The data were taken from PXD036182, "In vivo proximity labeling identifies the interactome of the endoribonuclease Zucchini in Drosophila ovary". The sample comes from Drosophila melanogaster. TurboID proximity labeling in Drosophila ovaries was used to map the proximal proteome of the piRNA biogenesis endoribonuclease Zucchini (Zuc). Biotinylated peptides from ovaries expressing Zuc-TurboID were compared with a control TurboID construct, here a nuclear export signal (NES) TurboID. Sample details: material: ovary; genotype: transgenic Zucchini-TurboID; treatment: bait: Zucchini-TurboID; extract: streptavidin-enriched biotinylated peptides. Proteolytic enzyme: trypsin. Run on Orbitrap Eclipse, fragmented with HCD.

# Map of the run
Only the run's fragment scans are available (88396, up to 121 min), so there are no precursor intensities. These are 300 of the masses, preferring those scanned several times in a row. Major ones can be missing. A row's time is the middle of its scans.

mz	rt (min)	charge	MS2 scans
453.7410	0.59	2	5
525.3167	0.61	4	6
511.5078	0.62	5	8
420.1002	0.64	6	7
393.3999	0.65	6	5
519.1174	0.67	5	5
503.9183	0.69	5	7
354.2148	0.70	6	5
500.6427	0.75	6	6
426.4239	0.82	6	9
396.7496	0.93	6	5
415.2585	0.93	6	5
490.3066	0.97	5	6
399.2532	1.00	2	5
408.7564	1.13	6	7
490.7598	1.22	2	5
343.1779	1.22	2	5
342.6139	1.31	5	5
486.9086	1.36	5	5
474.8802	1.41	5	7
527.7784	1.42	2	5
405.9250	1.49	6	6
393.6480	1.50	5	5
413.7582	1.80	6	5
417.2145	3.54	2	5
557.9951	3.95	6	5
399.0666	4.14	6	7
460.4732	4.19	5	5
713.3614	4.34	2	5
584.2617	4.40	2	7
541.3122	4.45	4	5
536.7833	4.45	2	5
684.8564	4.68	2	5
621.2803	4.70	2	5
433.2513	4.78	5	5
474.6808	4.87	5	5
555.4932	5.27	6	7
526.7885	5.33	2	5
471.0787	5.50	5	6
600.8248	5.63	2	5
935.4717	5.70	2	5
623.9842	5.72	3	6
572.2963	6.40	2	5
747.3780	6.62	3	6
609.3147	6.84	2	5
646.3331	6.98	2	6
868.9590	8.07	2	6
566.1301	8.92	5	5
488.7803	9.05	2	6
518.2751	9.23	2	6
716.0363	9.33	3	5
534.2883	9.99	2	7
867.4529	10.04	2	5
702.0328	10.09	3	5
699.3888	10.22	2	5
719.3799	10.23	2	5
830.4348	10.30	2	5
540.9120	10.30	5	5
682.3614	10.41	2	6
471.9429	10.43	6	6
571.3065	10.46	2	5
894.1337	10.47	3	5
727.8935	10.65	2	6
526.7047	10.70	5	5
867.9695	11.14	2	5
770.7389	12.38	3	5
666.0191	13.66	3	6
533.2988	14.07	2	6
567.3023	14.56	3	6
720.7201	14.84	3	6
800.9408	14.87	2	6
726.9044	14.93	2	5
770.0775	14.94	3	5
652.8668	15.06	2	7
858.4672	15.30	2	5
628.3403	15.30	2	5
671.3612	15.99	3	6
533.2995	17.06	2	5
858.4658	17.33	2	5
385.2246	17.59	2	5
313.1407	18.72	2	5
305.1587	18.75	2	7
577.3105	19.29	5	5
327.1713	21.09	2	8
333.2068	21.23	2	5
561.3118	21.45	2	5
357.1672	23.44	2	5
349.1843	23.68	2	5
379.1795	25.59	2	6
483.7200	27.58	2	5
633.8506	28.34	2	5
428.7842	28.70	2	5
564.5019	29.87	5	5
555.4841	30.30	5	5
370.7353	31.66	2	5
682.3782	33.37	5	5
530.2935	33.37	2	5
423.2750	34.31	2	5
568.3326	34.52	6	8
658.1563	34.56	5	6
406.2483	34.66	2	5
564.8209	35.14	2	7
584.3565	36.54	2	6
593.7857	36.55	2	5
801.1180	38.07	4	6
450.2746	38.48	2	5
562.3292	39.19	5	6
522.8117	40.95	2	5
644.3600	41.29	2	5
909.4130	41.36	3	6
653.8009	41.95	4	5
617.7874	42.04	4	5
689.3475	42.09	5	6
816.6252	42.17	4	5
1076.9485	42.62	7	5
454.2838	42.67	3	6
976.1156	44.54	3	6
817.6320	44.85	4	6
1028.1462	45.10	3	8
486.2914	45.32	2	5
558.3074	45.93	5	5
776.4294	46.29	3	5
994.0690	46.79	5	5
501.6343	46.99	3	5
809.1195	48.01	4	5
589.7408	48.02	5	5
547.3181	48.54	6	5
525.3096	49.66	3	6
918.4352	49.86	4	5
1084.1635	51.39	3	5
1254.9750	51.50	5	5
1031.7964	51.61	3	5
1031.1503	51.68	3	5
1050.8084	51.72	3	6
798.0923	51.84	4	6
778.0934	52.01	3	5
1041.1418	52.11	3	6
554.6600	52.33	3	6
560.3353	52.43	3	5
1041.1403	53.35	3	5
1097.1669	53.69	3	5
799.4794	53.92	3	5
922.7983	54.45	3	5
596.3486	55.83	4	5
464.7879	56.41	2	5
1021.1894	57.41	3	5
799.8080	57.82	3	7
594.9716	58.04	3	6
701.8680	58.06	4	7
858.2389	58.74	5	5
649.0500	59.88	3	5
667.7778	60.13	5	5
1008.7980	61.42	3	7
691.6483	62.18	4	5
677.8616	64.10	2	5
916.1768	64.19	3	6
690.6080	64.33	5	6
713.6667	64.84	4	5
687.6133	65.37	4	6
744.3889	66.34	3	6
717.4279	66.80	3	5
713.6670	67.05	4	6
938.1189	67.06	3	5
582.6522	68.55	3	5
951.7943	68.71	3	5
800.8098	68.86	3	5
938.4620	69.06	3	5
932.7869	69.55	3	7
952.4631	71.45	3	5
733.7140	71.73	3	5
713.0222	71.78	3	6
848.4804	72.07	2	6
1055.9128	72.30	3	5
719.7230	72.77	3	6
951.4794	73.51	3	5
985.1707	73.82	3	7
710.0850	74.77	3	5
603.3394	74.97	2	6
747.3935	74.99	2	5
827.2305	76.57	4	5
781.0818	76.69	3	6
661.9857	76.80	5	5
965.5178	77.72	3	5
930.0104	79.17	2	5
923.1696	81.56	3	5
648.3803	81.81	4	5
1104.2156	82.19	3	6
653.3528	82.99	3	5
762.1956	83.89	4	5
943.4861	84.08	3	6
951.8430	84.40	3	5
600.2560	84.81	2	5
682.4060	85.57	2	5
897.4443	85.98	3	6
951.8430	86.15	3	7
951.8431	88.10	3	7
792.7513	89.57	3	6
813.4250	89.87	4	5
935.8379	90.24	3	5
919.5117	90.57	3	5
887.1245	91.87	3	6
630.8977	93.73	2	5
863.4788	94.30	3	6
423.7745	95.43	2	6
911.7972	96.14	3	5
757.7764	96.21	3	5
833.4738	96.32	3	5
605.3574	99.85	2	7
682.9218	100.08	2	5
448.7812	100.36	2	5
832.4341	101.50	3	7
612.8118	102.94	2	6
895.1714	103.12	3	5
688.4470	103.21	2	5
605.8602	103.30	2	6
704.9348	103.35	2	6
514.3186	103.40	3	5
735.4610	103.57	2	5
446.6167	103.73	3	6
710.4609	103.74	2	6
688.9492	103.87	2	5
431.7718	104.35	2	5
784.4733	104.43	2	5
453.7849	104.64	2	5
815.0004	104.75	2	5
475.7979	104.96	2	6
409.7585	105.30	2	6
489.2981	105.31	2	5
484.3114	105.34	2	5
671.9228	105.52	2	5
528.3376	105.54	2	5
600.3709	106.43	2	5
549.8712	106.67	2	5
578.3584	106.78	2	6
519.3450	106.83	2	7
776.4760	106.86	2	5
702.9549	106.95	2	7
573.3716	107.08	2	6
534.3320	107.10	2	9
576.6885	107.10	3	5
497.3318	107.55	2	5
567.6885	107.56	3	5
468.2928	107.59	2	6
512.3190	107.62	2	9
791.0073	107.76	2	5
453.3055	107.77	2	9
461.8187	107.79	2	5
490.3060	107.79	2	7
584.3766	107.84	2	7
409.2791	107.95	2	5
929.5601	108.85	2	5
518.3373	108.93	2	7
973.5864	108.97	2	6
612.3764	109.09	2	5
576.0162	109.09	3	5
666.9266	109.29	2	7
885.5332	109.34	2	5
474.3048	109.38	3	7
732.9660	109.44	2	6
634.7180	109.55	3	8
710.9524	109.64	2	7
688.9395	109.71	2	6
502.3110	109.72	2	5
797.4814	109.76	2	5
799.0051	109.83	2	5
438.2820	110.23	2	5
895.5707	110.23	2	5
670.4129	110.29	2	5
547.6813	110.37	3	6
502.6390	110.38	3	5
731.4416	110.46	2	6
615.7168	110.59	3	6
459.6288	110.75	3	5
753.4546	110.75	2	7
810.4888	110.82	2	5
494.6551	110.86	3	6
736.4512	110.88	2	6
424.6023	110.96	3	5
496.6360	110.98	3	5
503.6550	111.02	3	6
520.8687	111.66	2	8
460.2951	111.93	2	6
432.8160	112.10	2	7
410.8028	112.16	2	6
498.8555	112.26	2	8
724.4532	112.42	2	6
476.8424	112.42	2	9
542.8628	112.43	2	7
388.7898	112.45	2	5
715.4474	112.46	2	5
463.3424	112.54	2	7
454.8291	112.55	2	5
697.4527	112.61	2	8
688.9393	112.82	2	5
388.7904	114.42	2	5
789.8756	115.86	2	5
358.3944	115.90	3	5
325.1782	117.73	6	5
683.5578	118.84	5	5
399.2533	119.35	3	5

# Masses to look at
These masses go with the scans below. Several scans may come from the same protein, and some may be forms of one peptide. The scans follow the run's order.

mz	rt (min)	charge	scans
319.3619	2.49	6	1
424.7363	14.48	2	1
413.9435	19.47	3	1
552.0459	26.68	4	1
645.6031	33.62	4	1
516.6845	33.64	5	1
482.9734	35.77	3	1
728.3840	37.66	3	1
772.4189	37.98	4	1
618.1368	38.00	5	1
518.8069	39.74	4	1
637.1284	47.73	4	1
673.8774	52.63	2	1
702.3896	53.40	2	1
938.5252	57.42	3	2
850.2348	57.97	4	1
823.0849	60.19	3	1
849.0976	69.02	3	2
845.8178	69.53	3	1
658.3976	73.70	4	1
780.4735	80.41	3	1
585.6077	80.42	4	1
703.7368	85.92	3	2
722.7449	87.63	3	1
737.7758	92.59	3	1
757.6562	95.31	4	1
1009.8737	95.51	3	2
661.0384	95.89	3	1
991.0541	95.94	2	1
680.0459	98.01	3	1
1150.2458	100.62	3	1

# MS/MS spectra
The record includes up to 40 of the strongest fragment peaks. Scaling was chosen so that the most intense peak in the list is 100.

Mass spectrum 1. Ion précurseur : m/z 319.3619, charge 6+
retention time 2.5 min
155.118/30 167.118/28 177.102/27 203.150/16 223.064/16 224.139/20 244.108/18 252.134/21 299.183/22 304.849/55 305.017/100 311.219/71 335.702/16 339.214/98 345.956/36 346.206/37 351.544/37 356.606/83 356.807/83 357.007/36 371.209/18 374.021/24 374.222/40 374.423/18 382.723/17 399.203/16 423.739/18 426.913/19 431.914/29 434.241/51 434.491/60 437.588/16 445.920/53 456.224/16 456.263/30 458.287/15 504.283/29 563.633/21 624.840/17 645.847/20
Possible sequences: not identified

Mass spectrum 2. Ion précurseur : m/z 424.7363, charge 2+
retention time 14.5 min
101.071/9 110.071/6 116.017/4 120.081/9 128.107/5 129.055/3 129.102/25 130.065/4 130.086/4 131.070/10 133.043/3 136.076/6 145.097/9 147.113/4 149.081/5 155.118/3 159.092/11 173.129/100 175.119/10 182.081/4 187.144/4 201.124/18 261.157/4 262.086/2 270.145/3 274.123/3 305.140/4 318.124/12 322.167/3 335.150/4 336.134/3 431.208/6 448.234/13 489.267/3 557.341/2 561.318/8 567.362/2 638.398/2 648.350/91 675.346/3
Possible sequences: {"TVSIIC(+57.02)R": "very high, 99%"}
Annotation: 133.043 [C(cam) immonium], 173.129 [a2], 175.119 [y1], 201.124 [b2], 270.145 [b3-H2O], 274.123 [internal IC(+57.02)], 318.124 [y2-NH3], 335.150 [y2], 431.208 [y3-NH3], 448.234 [y3], 561.318 [y4], 648.350 [y5]

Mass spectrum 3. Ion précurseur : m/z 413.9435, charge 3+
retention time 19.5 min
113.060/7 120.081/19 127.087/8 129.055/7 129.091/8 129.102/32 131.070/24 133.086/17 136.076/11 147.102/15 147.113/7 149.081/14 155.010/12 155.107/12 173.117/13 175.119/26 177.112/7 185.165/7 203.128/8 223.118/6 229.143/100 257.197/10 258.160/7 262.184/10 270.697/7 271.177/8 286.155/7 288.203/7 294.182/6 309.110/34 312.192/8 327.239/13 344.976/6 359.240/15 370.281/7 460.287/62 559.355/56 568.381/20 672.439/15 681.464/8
Possible sequences: {"KKPTIIVTALR": "very high, 99%"}
Annotation: 129.102 [b2++], 175.119 [y1], 257.197 [b2], 271.177 [y2-NH3], 288.203 [y2], 294.182 [internal PTI-H2O], 312.192 [internal PTI], 359.240 [y3], 460.287 [y4], 559.355 [y5], 568.381 [b5], 672.439 [y6], 681.464 [b6]

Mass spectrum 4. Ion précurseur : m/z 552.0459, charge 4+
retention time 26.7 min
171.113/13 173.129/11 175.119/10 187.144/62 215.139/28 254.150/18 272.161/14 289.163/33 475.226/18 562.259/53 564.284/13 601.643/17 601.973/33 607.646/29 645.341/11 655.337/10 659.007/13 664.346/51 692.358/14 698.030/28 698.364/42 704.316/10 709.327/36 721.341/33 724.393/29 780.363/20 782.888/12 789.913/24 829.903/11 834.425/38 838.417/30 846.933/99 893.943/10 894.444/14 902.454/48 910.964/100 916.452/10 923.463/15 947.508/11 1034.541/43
Possible sequences: {"ITGIQNMGRTVSIIC(+57.02)RGSNK": "very high, 99%"}
Annotation: 171.113 [internal GI], 187.144 [a2], 215.139 [b2], 254.150 [b3-H2O], 272.161 [b3], 607.646 [y16+++], 645.341 [y17+++], 664.346 [y18+++], 698.030 [y19+++], 698.364 [y19+++ isotope], 704.316 [y6-NH3], 721.341 [y6], 724.393 [y13++], 789.913 [y14++], 834.425 [y7], 838.417 [y15-NH3++], 846.933 [y15++], 902.454 [y16-NH3++], 910.964 [y16++], 947.508 [y8], 1034.541 [y9]

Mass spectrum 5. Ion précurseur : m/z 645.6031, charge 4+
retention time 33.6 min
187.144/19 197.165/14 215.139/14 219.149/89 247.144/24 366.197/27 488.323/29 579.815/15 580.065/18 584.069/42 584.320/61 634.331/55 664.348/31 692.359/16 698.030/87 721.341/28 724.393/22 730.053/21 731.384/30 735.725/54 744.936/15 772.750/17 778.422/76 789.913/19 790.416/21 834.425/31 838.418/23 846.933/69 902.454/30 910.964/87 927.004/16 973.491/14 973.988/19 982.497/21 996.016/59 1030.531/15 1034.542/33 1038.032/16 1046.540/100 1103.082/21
Against scan 4, this peptide measures about 374.23 Da heavier. Recurring here: that scan's y7, y9, y13++, y14++, y15++, y16++, y18+++ and y19+++.
Possible sequences: {"FVKITGIQNMGRTVSIIC(+57.02)RGSNK": "very high, 99%"}
Annotation: 187.144 [internal IT-CO], 215.139 [internal IT], 219.149 [a2], 247.144 [b2], 488.323 [b4], 584.069 [y21++++], 584.320 [y21++++ isotope], 664.348 [y18+++], 698.030 [y19+++], 721.341 [y6], 724.393 [y13++], 735.725 [y20+++], 778.422 [y21+++], 789.913 [y14++], 790.416 [y14++ isotope], 834.425 [y7], 838.418 [y15-NH3++], 846.933 [y15++], 902.454 [y16-NH3++], 910.964 [y16++], 996.016 [y18++], 1034.542 [y9], 1038.032 [y19-NH3++], 1046.540 [y19++], 1103.082 [y20++]

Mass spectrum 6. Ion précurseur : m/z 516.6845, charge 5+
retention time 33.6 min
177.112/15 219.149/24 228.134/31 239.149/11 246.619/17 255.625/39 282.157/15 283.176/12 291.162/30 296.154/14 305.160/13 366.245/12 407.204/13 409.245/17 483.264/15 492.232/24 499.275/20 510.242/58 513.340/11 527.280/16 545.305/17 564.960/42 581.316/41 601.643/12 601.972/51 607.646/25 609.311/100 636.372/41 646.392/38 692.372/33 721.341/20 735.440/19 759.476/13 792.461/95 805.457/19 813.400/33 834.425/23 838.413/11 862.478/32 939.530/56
Against scan 4, the neutral mass is about 374.23 Da heavier. The peaks in common include that scan's y6, y7 and y16+++. Moved by the same mass: that scan's b3 to 646.392 (b6 here).
Possible sequences: {"FVKITGIQNMGRTVSIIC(+57.02)RGSNK": "high, 90%"}
Annotation: 219.149 [a2], 483.264 [y13+++], 564.960 [y15+++], 607.646 [y16+++], 646.392 [b6], 721.341 [y6], 759.476 [b7], 834.425 [y7]
Probably mixed in: RHESVFGVNLYVK (3+), giving 409.245 [y3], 510.242 [b4], 609.311 [b5], 636.372 [y5], 735.440 [y6], 792.461 [y7], 813.400 [b7], 939.530 [y8]

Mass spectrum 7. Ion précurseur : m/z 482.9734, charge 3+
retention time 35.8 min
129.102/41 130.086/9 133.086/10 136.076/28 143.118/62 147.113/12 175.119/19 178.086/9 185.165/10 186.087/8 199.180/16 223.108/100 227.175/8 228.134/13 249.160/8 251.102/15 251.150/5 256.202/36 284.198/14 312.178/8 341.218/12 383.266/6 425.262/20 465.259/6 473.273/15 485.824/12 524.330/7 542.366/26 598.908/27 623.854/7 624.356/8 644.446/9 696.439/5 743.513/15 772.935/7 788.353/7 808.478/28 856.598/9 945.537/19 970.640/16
Possible sequences: {"SYILNIVKQIKK": "very high, 99%"}
Annotation: 129.102 [y1-H2O], 130.086 [y1-NH3], 136.076 [Y immonium], 147.113 [y1], 199.180 [internal IL-CO], 223.108 [a2], 227.175 [internal IL], 228.134 [internal LN], 251.102 [b2], 341.218 [internal ILN], 485.824 [y8++], 542.366 [y9++], 598.908 [y10++], 644.446 [y5], 743.513 [y6], 856.598 [y7], 970.640 [y8]

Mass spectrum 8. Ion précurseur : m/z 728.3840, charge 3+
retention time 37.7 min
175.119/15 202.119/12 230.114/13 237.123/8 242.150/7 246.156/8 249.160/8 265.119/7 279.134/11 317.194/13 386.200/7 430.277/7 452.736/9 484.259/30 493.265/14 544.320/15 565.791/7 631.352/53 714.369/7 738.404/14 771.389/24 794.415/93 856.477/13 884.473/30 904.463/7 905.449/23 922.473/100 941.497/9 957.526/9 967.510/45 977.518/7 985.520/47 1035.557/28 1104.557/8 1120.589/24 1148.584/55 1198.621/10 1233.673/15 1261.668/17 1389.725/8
Possible sequences: {"IYQRPFGGQTLDYGKGGVAR": "low, 60%"}
Annotation: 175.119 [y1], 246.156 [y2], 249.160 [a2], 452.736 [y9-H2O++], 565.791 [b10-H2O++], 904.463 [y9-H2O], 905.449 [y9-NH3], 922.473 [y9], 1035.557 [y10], 1120.589 [a10], 1148.584 [b10], 1233.673 [a11], 1261.668 [b11]

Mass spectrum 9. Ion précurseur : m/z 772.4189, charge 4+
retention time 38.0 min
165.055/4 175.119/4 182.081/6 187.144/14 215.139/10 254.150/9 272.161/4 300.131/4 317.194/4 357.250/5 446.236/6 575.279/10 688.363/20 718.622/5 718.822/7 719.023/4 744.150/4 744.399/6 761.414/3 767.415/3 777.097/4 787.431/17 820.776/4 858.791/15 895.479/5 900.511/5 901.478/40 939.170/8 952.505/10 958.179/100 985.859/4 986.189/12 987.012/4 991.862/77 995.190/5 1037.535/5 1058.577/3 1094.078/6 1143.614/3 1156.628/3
Against scan 4, this peptide measures about 881.49 Da heavier. Shared peaks include that scan's b2 and b3. Shifted by that mass, divided by the ion's charge: that scan's y16+++ to 901.478 (y24+++ here), y17+++ to 939.170 (y25+++ here), y18+++ to 958.179 (y26+++ here), y19+++ to 991.862 (y27+++ here).
Possible sequences: {"ITGIQNMGRTVSIIC(+57.02)RGSNKLVLEEAAR": "very high, 99%"}
Annotation: 175.119 [y1], 187.144 [a2], 215.139 [b2], 254.150 [b3-H2O], 272.161 [b3], 317.194 [y3], 446.236 [y4], 575.279 [y5], 688.363 [y6], 744.150 [y27++++], 744.399 [y27++++ isotope], 767.415 [b21+++], 777.097 [y21+++], 787.431 [y7], 820.776 [y22+++], 858.791 [y23+++], 900.511 [y8], 901.478 [y24+++], 939.170 [y25+++], 958.179 [y26+++], 991.862 [y27+++], 1058.577 [y19++], 1094.078 [b20++], 1156.628 [y21-NH3++]

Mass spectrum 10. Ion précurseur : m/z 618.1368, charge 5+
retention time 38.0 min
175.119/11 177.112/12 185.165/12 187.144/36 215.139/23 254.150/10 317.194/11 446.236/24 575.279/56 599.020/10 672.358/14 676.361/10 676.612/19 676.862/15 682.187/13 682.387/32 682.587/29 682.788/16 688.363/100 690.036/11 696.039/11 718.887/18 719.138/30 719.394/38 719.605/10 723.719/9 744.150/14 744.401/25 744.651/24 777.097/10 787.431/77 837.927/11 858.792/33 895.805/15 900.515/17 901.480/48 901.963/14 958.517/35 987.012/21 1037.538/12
Same neutral mass as scan 9, in a different charge state and at about the same time. The peaks in common include that scan's y4, y5, y6, y7, y8, y21+++, y23+++ and y24+++.
Possible sequences: {"ITGIQNMGRTVSIIC(+57.02)RGSNKLVLEEAAR": "high, 90%"}
Annotation: 175.119 [y1], 187.144 [a2], 215.139 [b2], 254.150 [b3-H2O], 317.194 [y3], 446.236 [y4], 575.279 [y5], 688.363 [y6], 777.097 [y21+++], 787.431 [y7], 858.792 [y23+++], 900.515 [y8], 901.480 [y24+++], 958.517 [y17++]

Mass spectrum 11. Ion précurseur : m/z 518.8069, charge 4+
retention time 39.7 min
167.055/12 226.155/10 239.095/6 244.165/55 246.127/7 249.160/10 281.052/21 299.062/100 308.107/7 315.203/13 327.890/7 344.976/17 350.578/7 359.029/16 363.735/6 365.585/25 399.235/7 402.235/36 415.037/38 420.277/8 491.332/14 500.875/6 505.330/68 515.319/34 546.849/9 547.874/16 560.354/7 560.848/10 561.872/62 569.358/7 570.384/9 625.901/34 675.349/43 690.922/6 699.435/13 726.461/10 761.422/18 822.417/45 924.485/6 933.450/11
Possible sequences: {"RIEKAKIGLIQFC(+57.02)ISAPK": "very high, 99%"}
Annotation: 226.155 [y2-H2O], 244.165 [y2], 249.160 [y5-H2O++], 308.107 [internal FC(+57.02)], 315.203 [y3], 363.735 [b6++], 399.235 [b3], 402.235 [y4], 420.277 [b7++], 505.330 [b9++], 515.319 [y5], 561.872 [b10++], 625.901 [b11++], 675.349 [y6], 690.922 [b12-NH3++], 699.435 [b12++], 726.461 [b6], 822.417 [y7], 933.450 [y8-NH3]

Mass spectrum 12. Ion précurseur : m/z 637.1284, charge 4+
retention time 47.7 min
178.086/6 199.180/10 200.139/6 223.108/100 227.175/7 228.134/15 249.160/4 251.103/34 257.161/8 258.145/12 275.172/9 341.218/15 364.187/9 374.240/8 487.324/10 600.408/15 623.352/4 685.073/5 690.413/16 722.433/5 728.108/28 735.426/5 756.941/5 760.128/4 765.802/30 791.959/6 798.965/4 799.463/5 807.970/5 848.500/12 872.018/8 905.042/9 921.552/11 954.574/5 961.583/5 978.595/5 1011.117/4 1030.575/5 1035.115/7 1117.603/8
Possible sequences: {"SYILNIVKQIKKSGC(+57.02)NVLLVQK": "very high, 99%"}
Annotation: 199.180 [internal IL-CO], 200.139 [internal LN-CO], 223.108 [a2], 227.175 [internal IL], 228.134 [internal LN], 251.103 [b2], 257.161 [y2-H2O], 258.145 [y2-NH3], 275.172 [y2], 341.218 [internal ILN], 364.187 [b3], 374.240 [y3], 487.324 [y4], 600.408 [y5], 623.352 [y11++], 690.413 [y18+++], 728.108 [y19+++], 735.426 [y13-NH3++], 765.802 [y20+++], 798.965 [y14-H2O++], 799.463 [y14-NH3++], 807.970 [y14++], 872.018 [y15++], 921.552 [y16++], 1030.575 [y9], 1035.115 [y18++], 1117.603 [y10]

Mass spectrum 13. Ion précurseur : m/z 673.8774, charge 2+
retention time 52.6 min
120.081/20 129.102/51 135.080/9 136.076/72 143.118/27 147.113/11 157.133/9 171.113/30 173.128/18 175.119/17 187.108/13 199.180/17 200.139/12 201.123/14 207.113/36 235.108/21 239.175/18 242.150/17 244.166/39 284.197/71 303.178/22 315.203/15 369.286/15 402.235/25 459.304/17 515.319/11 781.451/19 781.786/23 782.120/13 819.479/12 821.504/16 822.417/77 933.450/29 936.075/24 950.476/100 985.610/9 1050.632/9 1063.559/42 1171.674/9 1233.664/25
Against scan 11, the neutral mass is about 725.46 Da lighter. The peaks in common include scan 11's y2, y3, y4, y5 and y7.
Possible sequences: {"IGLIQFC(+57.02)ISAPK": "very high, 99%"}
Annotation: 120.081 [F immonium], 129.102 [y1-H2O], 143.118 [a2], 147.113 [y1], 171.113 [b2], 173.128 [internal IS-CO], 201.123 [internal IS], 242.150 [internal IQ], 244.166 [y2], 284.197 [b3], 315.203 [y3], 402.235 [y4], 515.319 [y5], 822.417 [y7], 933.450 [y8-NH3], 950.476 [y8], 1063.559 [y9], 1233.664 [y11]

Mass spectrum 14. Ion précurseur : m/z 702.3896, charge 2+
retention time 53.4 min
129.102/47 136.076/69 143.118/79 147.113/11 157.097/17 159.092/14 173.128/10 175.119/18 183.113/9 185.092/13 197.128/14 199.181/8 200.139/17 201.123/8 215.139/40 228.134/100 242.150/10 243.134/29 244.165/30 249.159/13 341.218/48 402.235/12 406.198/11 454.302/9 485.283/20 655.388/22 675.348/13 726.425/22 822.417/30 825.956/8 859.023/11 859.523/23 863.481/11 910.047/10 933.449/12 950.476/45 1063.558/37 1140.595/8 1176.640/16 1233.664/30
Against scan 13, the neutral mass is about 57.02 Da heavier. Recurring here: that scan's y1, y2, y4, y7, y8, y9 and y11. Moved by the same mass: that scan's b2 to 228.134, b3 to 341.218.
Possible sequences: {"(+57.02)-IGLIQFC(+57.02)ISAPK": "high, 85%"}
Annotation: 129.102 [y1-H2O], 143.118 [a1], 147.113 [y1], 173.128 [internal IS-CO], 183.113 [internal IS-H2O], 200.139 [a2], 201.123 [internal IS], 228.134 [b2], 242.150 [internal IQ], 244.165 [y2], 341.218 [b3], 402.235 [y4], 454.302 [b4], 675.348 [y6], 822.417 [y7], 933.449 [y8-NH3], 950.476 [y8], 1063.558 [y9], 1176.640 [y10], 1233.664 [y11]

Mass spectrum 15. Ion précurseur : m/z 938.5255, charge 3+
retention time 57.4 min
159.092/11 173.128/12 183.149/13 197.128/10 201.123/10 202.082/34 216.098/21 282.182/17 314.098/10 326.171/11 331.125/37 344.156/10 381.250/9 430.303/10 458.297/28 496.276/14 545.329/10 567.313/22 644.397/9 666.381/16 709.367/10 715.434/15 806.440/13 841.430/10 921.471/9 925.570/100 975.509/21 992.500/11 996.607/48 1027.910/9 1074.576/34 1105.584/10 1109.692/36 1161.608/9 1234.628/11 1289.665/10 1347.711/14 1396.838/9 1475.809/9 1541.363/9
Possible sequences: {"SASTSLNSKVVSQQSSLLAPIAVDAVLK": "high, 90%"}
Annotation: 173.128 [internal SL-CO], 201.123 [internal SL], 202.082 [internal NS], 216.098 [internal SQ], 282.182 [internal LAP], 344.156 [internal SQQ], 381.250 [internal PIAV], 430.303 [y4], 496.276 [internal PIAVD], 545.329 [y5], 567.313 [internal PIAVDA], 644.397 [y6], 709.367 [b14++], 715.434 [y7], 925.570 [y9], 975.509 [b10], 996.607 [y10], 1074.576 [b11], 1109.692 [y11], 1161.608 [b12], 1289.665 [b13], 1396.838 [y14]

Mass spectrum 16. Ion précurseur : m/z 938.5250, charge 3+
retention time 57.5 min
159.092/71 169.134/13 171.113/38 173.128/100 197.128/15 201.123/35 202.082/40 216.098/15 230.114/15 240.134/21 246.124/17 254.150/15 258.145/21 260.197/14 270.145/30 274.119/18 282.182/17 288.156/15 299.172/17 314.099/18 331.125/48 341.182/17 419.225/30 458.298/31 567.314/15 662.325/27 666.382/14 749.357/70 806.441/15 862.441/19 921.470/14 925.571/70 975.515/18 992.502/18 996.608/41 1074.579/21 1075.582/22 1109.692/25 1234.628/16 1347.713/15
Same precursor as scan 15 and at about the same time. The peaks in common include that scan's b10, b11, y9, y10 and y11.
Possible sequences: {"SASTSLNSKVVSQQSSLLAPIAVDAVLK": "low, 60%"}
Annotation: 260.197 [y2], 925.571 [y9], 975.515 [b10], 996.608 [y10], 1074.579 [b11], 1075.582 [b11 isotope], 1109.692 [y11]

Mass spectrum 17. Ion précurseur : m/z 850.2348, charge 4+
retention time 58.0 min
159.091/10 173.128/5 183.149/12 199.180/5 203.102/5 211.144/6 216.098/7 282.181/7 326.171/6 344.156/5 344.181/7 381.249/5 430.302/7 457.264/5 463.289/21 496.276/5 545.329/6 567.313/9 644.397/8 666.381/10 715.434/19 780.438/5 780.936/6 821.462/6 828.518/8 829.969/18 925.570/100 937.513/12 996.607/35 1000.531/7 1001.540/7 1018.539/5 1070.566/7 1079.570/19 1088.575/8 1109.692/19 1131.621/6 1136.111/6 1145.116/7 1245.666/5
Against scan 15, the neutral mass is about 584.36 Da heavier. Shared peaks include scan 15's y4, y5, y6, y7, y9, y10 and y11. Shifted by that mass, divided by the ion's charge: scan 15's b14++ to 1001.540 (b19++ here).
Possible sequences: {"ETLIKSASTSLNSKVVSQQSSLLAPIAVDAVLK": "very high, 99%"}
Annotation: 183.149 [internal PI-CO], 203.102 [a2], 211.144 [internal PI], 216.098 [internal SQ], 282.181 [internal LAP], 326.171 [b3-H2O], 344.156 [internal SQQ], 344.181 [b3], 381.249 [internal PIAV], 430.302 [y4], 457.264 [b4], 463.289 [y9++], 496.276 [internal PIAVD], 545.329 [y5], 567.313 [internal PIAVDA], 644.397 [y6], 715.434 [y7], 780.438 [b15++], 780.936 [b15++ isotope], 821.462 [b16-NH3++], 828.518 [y8], 829.969 [b16++], 925.570 [y9], 937.513 [b18++], 996.607 [y10], 1000.531 [b10-H2O], 1001.540 [b19++], 1018.539 [b10], 1079.570 [b21-H2O++], 1088.575 [b21++], 1109.692 [y11], 1131.621 [b11], 1136.111 [b22-H2O++], 1145.116 [b22++], 1245.666 [b12]

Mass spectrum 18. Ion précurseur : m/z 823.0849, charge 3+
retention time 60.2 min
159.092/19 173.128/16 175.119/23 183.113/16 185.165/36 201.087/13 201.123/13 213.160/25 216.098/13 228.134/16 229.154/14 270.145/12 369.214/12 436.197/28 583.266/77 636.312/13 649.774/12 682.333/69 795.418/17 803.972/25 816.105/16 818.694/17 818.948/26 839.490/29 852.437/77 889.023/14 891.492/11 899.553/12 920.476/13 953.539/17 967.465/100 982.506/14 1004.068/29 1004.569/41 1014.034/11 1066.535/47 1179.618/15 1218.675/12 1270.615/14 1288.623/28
Possible sequences: {"VISSLGGTVEDTELVDGLVFTC(+57.02)R": "high, 90%"}
Annotation: 173.128 [internal IS-CO], 175.119 [y1], 183.113 [internal IS-H2O], 185.165 [a2], 201.123 [internal IS], 213.160 [b2], 216.098 [internal GGT], 228.134 [internal LGG], 369.214 [b4-H2O], 436.197 [y3], 583.266 [y4], 682.333 [y5], 795.418 [y6], 852.437 [y7], 967.465 [y8], 1066.535 [y9], 1179.618 [y10], 1270.615 [b13-H2O], 1288.623 [b13]

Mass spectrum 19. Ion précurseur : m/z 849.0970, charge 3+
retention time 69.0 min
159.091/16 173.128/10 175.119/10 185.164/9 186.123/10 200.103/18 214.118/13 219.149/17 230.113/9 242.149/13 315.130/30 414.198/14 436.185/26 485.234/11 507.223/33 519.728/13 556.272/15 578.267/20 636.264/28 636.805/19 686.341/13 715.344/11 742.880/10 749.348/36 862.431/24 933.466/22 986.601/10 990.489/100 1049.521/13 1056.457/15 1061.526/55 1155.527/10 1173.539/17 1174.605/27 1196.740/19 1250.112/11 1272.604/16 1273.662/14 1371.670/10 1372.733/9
Possible sequences: {"AQDVAAGDGTTSVVVIAGALLEAC(+57.02)EK": "very high, 99%"}
Annotation: 200.103 [b2], 242.149 [internal VAA], 315.130 [b3], 414.198 [b4], 436.185 [y3], 485.234 [b5], 507.223 [y4], 556.272 [b6], 636.264 [y5], 749.348 [y6], 862.431 [y7], 933.466 [y8], 990.489 [y9], 1056.457 [b12-H2O], 1061.526 [y10], 1155.527 [b13-H2O], 1173.539 [b13], 1174.605 [y11], 1272.604 [b14], 1371.670 [b15]

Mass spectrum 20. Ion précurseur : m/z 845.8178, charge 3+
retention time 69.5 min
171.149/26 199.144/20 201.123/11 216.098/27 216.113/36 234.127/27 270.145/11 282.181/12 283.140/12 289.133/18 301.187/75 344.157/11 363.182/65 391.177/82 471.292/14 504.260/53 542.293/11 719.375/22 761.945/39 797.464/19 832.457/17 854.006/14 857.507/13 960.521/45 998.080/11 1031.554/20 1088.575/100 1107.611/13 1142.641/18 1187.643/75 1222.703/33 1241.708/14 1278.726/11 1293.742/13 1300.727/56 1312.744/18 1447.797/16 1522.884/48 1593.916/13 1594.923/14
Possible sequences: {"VVSQQSSLLAPIAVDAVLKVTDPGK": "high, 90%"}
Annotation: 171.149 [a2], 199.144 [b2], 282.181 [internal LAP], 301.187 [y3], 344.157 [internal SQQ], 542.293 [b5], 761.945 [y15++], 797.464 [y16++], 854.006 [y17++], 857.507 [y8], 1142.641 [y11], 1241.708 [y12], 1312.744 [y13], 1522.884 [y15], 1593.916 [y16], 1594.923 [y16 isotope]

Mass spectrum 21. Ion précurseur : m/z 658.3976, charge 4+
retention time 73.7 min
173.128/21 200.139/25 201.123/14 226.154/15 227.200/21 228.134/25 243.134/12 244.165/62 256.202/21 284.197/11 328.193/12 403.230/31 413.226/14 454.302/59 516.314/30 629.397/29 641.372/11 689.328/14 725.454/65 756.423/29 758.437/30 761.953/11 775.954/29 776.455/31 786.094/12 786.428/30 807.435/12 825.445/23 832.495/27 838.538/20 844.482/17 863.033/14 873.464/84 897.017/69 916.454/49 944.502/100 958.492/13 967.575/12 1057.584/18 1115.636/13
Possible sequences: {"YKKSTAQVVLRYLIEIGTIPLPK": "high, 90%"}
Annotation: 226.154 [y2-H2O], 244.165 [y2], 284.197 [y5++], 403.230 [b3-NH3], 454.302 [y4], 725.454 [y7], 775.954 [b13++], 776.455 [b13++ isotope], 807.435 [b7], 832.495 [b14++], 838.538 [y8], 863.033 [y15++], 897.017 [b15++], 967.575 [y9]
Probably mixed in: NIKTVAEC(+57.02)LADELINAAK (3+), giving 228.134 [b2], 516.314 [y5], 629.397 [y6], 756.423 [b7], 758.437 [y7], 873.464 [y8], 916.454 [b8], 944.502 [y9], 1057.584 [y10]

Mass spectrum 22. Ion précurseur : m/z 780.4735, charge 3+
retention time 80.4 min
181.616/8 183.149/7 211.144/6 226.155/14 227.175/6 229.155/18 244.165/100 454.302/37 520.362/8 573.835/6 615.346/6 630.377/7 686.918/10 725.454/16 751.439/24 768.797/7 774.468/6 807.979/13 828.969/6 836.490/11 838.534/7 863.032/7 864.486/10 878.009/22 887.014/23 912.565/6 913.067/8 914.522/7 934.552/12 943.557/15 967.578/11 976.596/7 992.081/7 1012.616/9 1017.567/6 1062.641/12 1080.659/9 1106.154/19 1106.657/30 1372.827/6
Against scan 21, the neutral mass is about 291.16 Da lighter. Recurring here: that scan's y2, y4, y7, y8, y9 and y15++. Shifted by that mass, divided by the ion's charge: scan 21's b13++ to 630.377 (b11++ here), b14++ to 686.918 (b12++ here), b15++ to 751.439 (b13++ here).
Possible sequences: {"KSTAQVVLRYLIEIGTIPLPK": "very high, 99%"}
Annotation: 183.149 [internal IP-CO], 211.144 [internal IP], 226.155 [y2-H2O], 227.175 [internal LI], 244.165 [y2], 454.302 [y4], 573.835 [b10++], 615.346 [b6], 630.377 [b11++], 686.918 [b12++], 725.454 [y7], 751.439 [b13++], 774.468 [parent-H2O+++], 807.979 [b14++], 836.490 [b15++], 838.534 [y8], 863.032 [y15++], 878.009 [b16-H2O++], 887.014 [b16++], 912.565 [y16++], 913.067 [y16++ isotope], 934.552 [b17-H2O++], 943.557 [b17++], 967.578 [y9], 976.596 [y17++], 992.081 [b18++], 1062.641 [y19++], 1080.659 [y10], 1106.154 [y20++], 1106.657 [y20++ isotope], 1372.827 [b12]

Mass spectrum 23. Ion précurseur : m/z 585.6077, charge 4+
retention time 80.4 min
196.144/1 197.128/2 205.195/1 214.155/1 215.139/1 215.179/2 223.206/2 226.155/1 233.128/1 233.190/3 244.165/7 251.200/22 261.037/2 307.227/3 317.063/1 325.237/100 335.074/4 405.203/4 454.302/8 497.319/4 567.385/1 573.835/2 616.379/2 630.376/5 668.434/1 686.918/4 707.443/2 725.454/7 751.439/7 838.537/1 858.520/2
The same neutral mass as scan 22, at another charge and at about the same time. Recurring here: scan 22's b10++, b11++, b12++, b13++, y2, y4, y7 and y8.
Possible sequences: {"KSTAQVVLRYLIEIGTIPLPK": "high, 90%"}
Annotation: 226.155 [y2-H2O], 244.165 [y2], 454.302 [y4], 567.385 [y5], 573.835 [b10++], 630.376 [b11++], 668.434 [y6], 686.918 [b12++], 707.443 [y7-H2O], 725.454 [y7], 751.439 [b13++], 838.537 [y8]

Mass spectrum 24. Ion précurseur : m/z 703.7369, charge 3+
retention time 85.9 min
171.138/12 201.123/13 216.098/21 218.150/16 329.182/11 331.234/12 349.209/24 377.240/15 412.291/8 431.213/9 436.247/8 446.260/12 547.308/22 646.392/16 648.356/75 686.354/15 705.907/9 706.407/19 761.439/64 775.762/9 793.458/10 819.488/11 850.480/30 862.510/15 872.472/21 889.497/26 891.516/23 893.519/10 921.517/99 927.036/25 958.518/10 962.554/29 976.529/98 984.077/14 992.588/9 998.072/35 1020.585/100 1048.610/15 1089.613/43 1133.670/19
Possible sequences: {"KIGIYAFGAVLSQLTTDIAK": "very high, 99%"}
Annotation: 201.123 [y2-NH3], 216.098 [internal SQ], 218.150 [y2], 329.182 [internal LSQ], 331.234 [y3], 412.291 [b4], 431.213 [internal LTTD], 436.247 [y8-H2O++], 446.260 [y4], 547.308 [y5], 646.392 [b6], 648.356 [y6], 761.439 [y7], 793.458 [b7], 850.480 [b8], 872.472 [y8-NH3], 889.497 [y8], 893.519 [a9], 921.517 [b9], 958.518 [y9-H2O], 976.529 [y9], 992.588 [a10], 1020.585 [b10], 1089.613 [y10], 1133.670 [b11]

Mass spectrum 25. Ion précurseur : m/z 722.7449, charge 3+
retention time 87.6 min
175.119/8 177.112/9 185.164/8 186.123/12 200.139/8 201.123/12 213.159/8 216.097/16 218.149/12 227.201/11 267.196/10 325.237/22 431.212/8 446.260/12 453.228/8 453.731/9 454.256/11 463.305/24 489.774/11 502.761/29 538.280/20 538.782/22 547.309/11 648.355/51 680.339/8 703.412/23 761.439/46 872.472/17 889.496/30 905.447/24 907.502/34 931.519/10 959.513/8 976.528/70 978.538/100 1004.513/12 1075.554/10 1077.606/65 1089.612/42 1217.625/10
Relative to scan 24, this peptide measures about 57.02 Da heavier. The peaks in common include that scan's y2, y4, y5, y6, y7, y8, y9 and y10. Shifted by that mass: that scan's b6 to 703.412, b8 to 907.502, b9 to 978.538, b10 to 1077.606.
Possible sequences: {"(+57.02)-KIGIYAFGAVLSQLTTDIAK": "moderate, 70%", "K(+57.02)IGIYAFGAVLSQLTTDIAK": "very low, 20%"}
These differ only in where the modification sits.
Annotation for the first candidate: 185.164 [internal VL-CO], 186.123 [b1], 200.139 [y2-H2O], 201.123 [y2-NH3], 213.159 [internal VL], 216.097 [internal SQ], 218.149 [y2], 431.212 [internal LTTD], 446.260 [y4], 454.256 [b8++], 489.774 [b9++], 547.309 [y5], 648.355 [y6], 703.412 [b6], 761.439 [y7], 872.472 [y8-NH3], 889.496 [y8], 907.502 [b8], 976.528 [y9], 978.538 [b9], 1077.606 [b10], 1089.612 [y10]

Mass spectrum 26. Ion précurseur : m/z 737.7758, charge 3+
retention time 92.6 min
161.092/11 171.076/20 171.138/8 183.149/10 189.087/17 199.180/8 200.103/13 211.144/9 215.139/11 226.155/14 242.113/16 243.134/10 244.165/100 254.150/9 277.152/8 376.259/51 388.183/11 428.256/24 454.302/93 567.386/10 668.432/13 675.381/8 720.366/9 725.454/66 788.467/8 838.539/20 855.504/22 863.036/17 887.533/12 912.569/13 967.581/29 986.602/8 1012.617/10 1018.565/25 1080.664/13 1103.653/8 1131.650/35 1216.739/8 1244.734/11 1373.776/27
Relative to scan 22, this peptide measures about 128.09 Da lighter. The peaks in common include that scan's y2, y4, y7, y8, y9, y10, y15++ and y16++. Shifted by that mass: that scan's b12 to 1244.734 (b11 here).
Possible sequences: {"STAQVVLRYLIEIGTIPLPK": "very high, 99%"}
Annotation: 161.092 [a2], 171.076 [b2-H2O], 183.149 [internal IP-CO], 189.087 [b2], 200.103 [internal AQ], 211.144 [internal IP], 215.139 [internal TI], 226.155 [y2-H2O], 242.113 [b3-H2O], 243.134 [internal IE], 244.165 [y2], 277.152 [internal YL], 388.183 [b4], 428.256 [b8++], 454.302 [y4], 567.386 [y5], 668.432 [y6], 725.454 [y7], 838.539 [y8], 855.504 [b8], 863.036 [y15++], 912.569 [y16++], 967.581 [y9], 1018.565 [b9], 1080.664 [y10], 1103.653 [a10], 1131.650 [b10], 1216.739 [a11], 1244.734 [b11], 1373.776 [b12]

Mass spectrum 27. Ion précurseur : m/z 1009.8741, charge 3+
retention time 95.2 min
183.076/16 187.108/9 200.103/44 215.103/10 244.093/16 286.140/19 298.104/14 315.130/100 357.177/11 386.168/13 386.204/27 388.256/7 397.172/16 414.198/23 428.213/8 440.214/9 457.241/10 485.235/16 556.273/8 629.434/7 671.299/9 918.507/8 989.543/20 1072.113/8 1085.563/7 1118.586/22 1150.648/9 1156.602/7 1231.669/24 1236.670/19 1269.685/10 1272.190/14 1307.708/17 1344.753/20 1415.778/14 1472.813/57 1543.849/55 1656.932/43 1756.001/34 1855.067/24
Relative to scan 19, the neutral mass is about 482.33 Da heavier. Shared peaks include that scan's b2, b3, b4, b5 and b6. Shifted by that mass: that scan's y3 to 918.507 (y7 here), y4 to 989.543 (y8 here), y5 to 1118.586 (y9 here), y6 to 1231.669 (y10 here), y7 to 1344.753 (y11 here).
Possible sequences: {"AQDVAAGDGTTSVVVIAGALLEAC(+57.02)EKLLQK": "very high, 99%"}
Annotation: 183.076 [b2-NH3], 187.108 [internal SV], 200.103 [b2], 215.103 [internal DV], 244.093 [internal QD], 286.140 [internal DVA], 298.104 [b3-NH3], 315.130 [b3], 357.177 [internal DVAA], 386.204 [a4], 388.256 [y3], 397.172 [b4-NH3], 414.198 [b4], 457.241 [a5], 485.235 [b5], 556.273 [b6], 629.434 [y5], 918.507 [y7], 989.543 [y8], 1118.586 [y9], 1150.648 [y22++], 1231.669 [y10], 1236.670 [y24++], 1272.190 [y25++], 1307.708 [y26++], 1344.753 [y11], 1472.813 [y13], 1543.849 [y14], 1656.932 [y15], 1756.001 [y16], 1855.067 [y17]

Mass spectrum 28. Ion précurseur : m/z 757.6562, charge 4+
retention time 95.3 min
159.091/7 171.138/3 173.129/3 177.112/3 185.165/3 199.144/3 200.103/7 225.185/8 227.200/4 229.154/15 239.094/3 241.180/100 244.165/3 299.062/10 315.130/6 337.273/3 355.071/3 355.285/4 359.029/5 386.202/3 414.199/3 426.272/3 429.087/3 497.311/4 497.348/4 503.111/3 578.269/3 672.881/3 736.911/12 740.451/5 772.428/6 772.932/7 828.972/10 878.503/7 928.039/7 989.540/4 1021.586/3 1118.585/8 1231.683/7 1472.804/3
The same neutral mass as scan 27, in a different charge state and at about the same time. The peaks in common include scan 27's b2, b3, b4, y8, y9 and y13.
Possible sequences: {"AQDVAAGDGTTSVVVIAGALLEAC(+57.02)EKLLQK": "high, 90%"}
Annotation: 200.103 [b2], 315.130 [b3], 386.202 [a4], 414.199 [b4], 672.881 [y11++], 736.911 [y13++], 772.428 [y14++], 772.932 [y14++ isotope], 828.972 [y15++], 878.503 [y16++], 928.039 [y17++], 989.540 [y8], 1118.585 [y9], 1472.804 [y13]

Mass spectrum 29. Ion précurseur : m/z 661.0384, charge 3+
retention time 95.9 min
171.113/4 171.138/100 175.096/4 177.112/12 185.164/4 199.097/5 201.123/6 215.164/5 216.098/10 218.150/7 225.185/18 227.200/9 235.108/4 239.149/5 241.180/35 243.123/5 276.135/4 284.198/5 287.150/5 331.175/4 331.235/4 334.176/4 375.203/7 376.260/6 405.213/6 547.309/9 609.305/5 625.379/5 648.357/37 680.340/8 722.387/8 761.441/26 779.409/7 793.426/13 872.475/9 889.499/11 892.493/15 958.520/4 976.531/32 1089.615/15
Relative to scan 24, this peptide measures about 128.10 Da lighter. Shared peaks include scan 24's y2, y3, y5, y6, y7, y8, y9 and y10. Shifted by that mass: scan 24's b4 to 284.198 (b3 here), b8 to 722.387 (b7 here), b9 to 793.426 (b8 here), b10 to 892.493 (b9 here).
Possible sequences: {"IGIYAFGAVLSQLTTDIAK": "very high, 99%"}
Annotation: 171.113 [b2], 201.123 [y2-NH3], 216.098 [internal SQ], 218.150 [y2], 235.108 [internal YA], 276.135 [internal AFG], 284.198 [b3], 331.235 [y3], 334.176 [internal GIY], 375.203 [internal FGAV], 405.213 [internal GIYA], 547.309 [y5], 648.357 [y6], 722.387 [b7], 761.441 [y7], 793.426 [b8], 872.475 [y8-NH3], 889.499 [y8], 892.493 [b9], 958.520 [y9-H2O], 976.531 [y9], 1089.615 [y10]

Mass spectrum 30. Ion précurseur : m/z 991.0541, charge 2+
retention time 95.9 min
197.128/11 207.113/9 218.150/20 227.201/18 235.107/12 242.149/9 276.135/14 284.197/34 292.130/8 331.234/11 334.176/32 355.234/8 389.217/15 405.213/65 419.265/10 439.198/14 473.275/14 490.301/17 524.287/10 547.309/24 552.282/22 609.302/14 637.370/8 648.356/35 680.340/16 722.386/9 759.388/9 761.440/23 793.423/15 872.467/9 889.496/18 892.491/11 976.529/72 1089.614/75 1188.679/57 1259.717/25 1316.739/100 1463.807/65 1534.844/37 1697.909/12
The same neutral mass as scan 29, at another charge and at about the same time. Shared peaks include scan 29's y2, y3, y5, y6, y7, y8, y9 and y10.
Possible sequences: {"IGIYAFGAVLSQLTTDIAK": "very high, 99%"}
Annotation: 207.113 [internal YA-CO], 218.150 [y2], 235.107 [internal YA], 242.149 [internal QL], 276.135 [internal AFG], 284.197 [b3], 331.234 [y3], 334.176 [internal GIY], 405.213 [internal GIYA], 439.198 [internal YAFG], 547.309 [y5], 648.356 [y6], 722.386 [b7], 761.440 [y7], 793.423 [b8], 872.467 [y8-NH3], 889.496 [y8], 892.491 [b9], 976.529 [y9], 1089.614 [y10], 1188.679 [y11], 1259.717 [y12], 1316.739 [y13], 1463.807 [y14], 1534.844 [y15], 1697.909 [y16]

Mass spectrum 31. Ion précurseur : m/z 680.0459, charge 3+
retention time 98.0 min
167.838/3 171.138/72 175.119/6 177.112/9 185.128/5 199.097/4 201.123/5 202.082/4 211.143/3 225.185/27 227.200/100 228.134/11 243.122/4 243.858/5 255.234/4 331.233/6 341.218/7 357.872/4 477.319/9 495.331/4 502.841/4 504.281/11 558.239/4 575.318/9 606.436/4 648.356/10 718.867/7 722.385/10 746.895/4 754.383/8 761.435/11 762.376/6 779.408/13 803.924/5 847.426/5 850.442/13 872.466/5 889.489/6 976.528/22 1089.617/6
Compared with scan 30, the neutral mass is about 57.02 Da heavier. The peaks in common include scan 30's y3, y6, y7, y8, y9 and y10. Moved by the same mass: scan 30's b3 to 341.218, b7 to 779.408, b8 to 850.442.
Possible sequences: {"(+57.02)-IGIYAFGAVLSQLTTDIAK": "moderate, 75%"}
Annotation: 201.123 [y2-NH3], 228.134 [b2], 331.233 [y3], 341.218 [b3], 504.281 [b4], 575.318 [b5], 648.356 [y6], 722.385 [b6], 761.435 [y7], 779.408 [b7], 850.442 [b8], 872.466 [y8-NH3], 889.489 [y8], 976.528 [y9], 1089.617 [y10]

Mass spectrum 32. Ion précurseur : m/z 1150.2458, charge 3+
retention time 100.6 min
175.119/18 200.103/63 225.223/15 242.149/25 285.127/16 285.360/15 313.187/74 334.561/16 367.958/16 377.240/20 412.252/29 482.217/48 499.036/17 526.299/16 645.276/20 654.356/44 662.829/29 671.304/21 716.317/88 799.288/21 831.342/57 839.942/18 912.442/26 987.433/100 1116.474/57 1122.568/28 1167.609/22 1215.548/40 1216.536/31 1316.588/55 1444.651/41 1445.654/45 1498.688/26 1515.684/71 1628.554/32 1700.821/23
Possible sequences: {"AQIVGGGAPEIEMALQLAALAQTVEGVDAYC(+57.02)FR": "very high, 99%"}
Annotation: 175.119 [y1], 200.103 [b2], 242.149 [internal QI], 313.187 [b3], 412.252 [b4], 482.217 [y3], 526.299 [b6], 645.276 [y4], 654.356 [b8], 671.304 [internal PEIEMA], 716.317 [y5], 831.342 [y6], 987.433 [y8], 1116.474 [y9], 1122.568 [b12], 1215.548 [y10], 1316.588 [y11], 1444.651 [y12], 1445.654 [y12 isotope], 1515.684 [y13]

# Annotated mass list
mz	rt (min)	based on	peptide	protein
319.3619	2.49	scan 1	unknown	-
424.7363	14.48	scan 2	TVSIIC(+57.02)R	CCT4
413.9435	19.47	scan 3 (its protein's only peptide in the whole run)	KKPTIIVTALR	Sec6 (rests on one peptide)
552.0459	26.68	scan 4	ITGIQNMGRTVSIIC(+57.02)RGSNK	CCT4
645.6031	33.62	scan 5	FVKITGIQNMGRTVSIIC(+57.02)RGSNK	CCT4
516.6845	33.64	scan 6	FVKITGIQNMGRTVSIIC(+57.02)RGSNK	CCT4
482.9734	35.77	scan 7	SYILNIVKQIKK	CCT4
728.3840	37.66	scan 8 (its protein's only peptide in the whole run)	IYQRPFGGQTLDYGKGGVAR (uncertain)	SdhAL, if the peptide is right (rests on one peptide)
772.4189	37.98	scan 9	ITGIQNMGRTVSIIC(+57.02)RGSNKLVLEEAAR	CCT4
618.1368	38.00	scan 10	ITGIQNMGRTVSIIC(+57.02)RGSNKLVLEEAAR	CCT4
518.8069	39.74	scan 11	RIEKAKIGLIQFC(+57.02)ISAPK	CCT4
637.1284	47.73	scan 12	SYILNIVKQIKKSGC(+57.02)NVLLVQK	CCT4
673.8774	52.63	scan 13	IGLIQFC(+57.02)ISAPK	CCT4
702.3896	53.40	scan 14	(+57.02)-IGLIQFC(+57.02)ISAPK	CCT4
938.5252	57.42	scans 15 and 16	SASTSLNSKVVSQQSSLLAPIAVDAVLK	CCT4
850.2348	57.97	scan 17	ETLIKSASTSLNSKVVSQQSSLLAPIAVDAVLK	CCT4
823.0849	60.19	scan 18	VISSLGGTVEDTELVDGLVFTC(+57.02)R	CCT4
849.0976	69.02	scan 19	AQDVAAGDGTTSVVVIAGALLEAC(+57.02)EK	CCT4
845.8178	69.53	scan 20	VVSQQSSLLAPIAVDAVLKVTDPGK	CCT4
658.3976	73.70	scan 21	YKKSTAQVVLRYLIEIGTIPLPK	IP10737p (Q4V403)
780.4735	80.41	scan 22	KSTAQVVLRYLIEIGTIPLPK	IP10737p (Q4V403)
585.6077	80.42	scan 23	KSTAQVVLRYLIEIGTIPLPK	IP10737p (Q4V403)
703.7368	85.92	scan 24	KIGIYAFGAVLSQLTTDIAK	wun-RA
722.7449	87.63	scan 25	(+57.02)-KIGIYAFGAVLSQLTTDIAK (site uncertain)	wun-RA
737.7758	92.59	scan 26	STAQVVLRYLIEIGTIPLPK	IP10737p (Q4V403)
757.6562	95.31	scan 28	AQDVAAGDGTTSVVVIAGALLEAC(+57.02)EKLLQK	CCT4
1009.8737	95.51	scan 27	AQDVAAGDGTTSVVVIAGALLEAC(+57.02)EKLLQK	CCT4
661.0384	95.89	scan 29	IGIYAFGAVLSQLTTDIAK	wun-RA
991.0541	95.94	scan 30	IGIYAFGAVLSQLTTDIAK	wun-RA
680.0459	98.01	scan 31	(+57.02)-IGIYAFGAVLSQLTTDIAK (uncertain)	wun-RA, if the peptide is right
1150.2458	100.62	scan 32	AQIVGGGAPEIEMALQLAALAQTVEGVDAYC(+57.02)FR	CCT4

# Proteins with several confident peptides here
- Scans 2, 4, 5, 6, 7, 9, 10, 11, 12, 13, 14, 15, 17, 18, 19, 20, 27, 28 and 32: 15 peptides of T-complex protein 1 subunit delta (CCT4, Q9VK69). These scans cover residues 90-119, 154-192, 203-225, 234-251, 275-296, 366-396 and 413-445 of its 533 residues. Scan 16 may belong here too.
- Scans 21, 22, 23 and 26: 3 peptides of IP10737p (BcDNA:GH10614, Q4V403). These scans cover residues 244-266 of its 319 residues.
- Scans 24, 25, 29 and 30: 2 peptides of MIP13371p (wun-RA, C7LA91). These scans cover residues 179-198 of its 351 residues. Scan 31 may belong here too.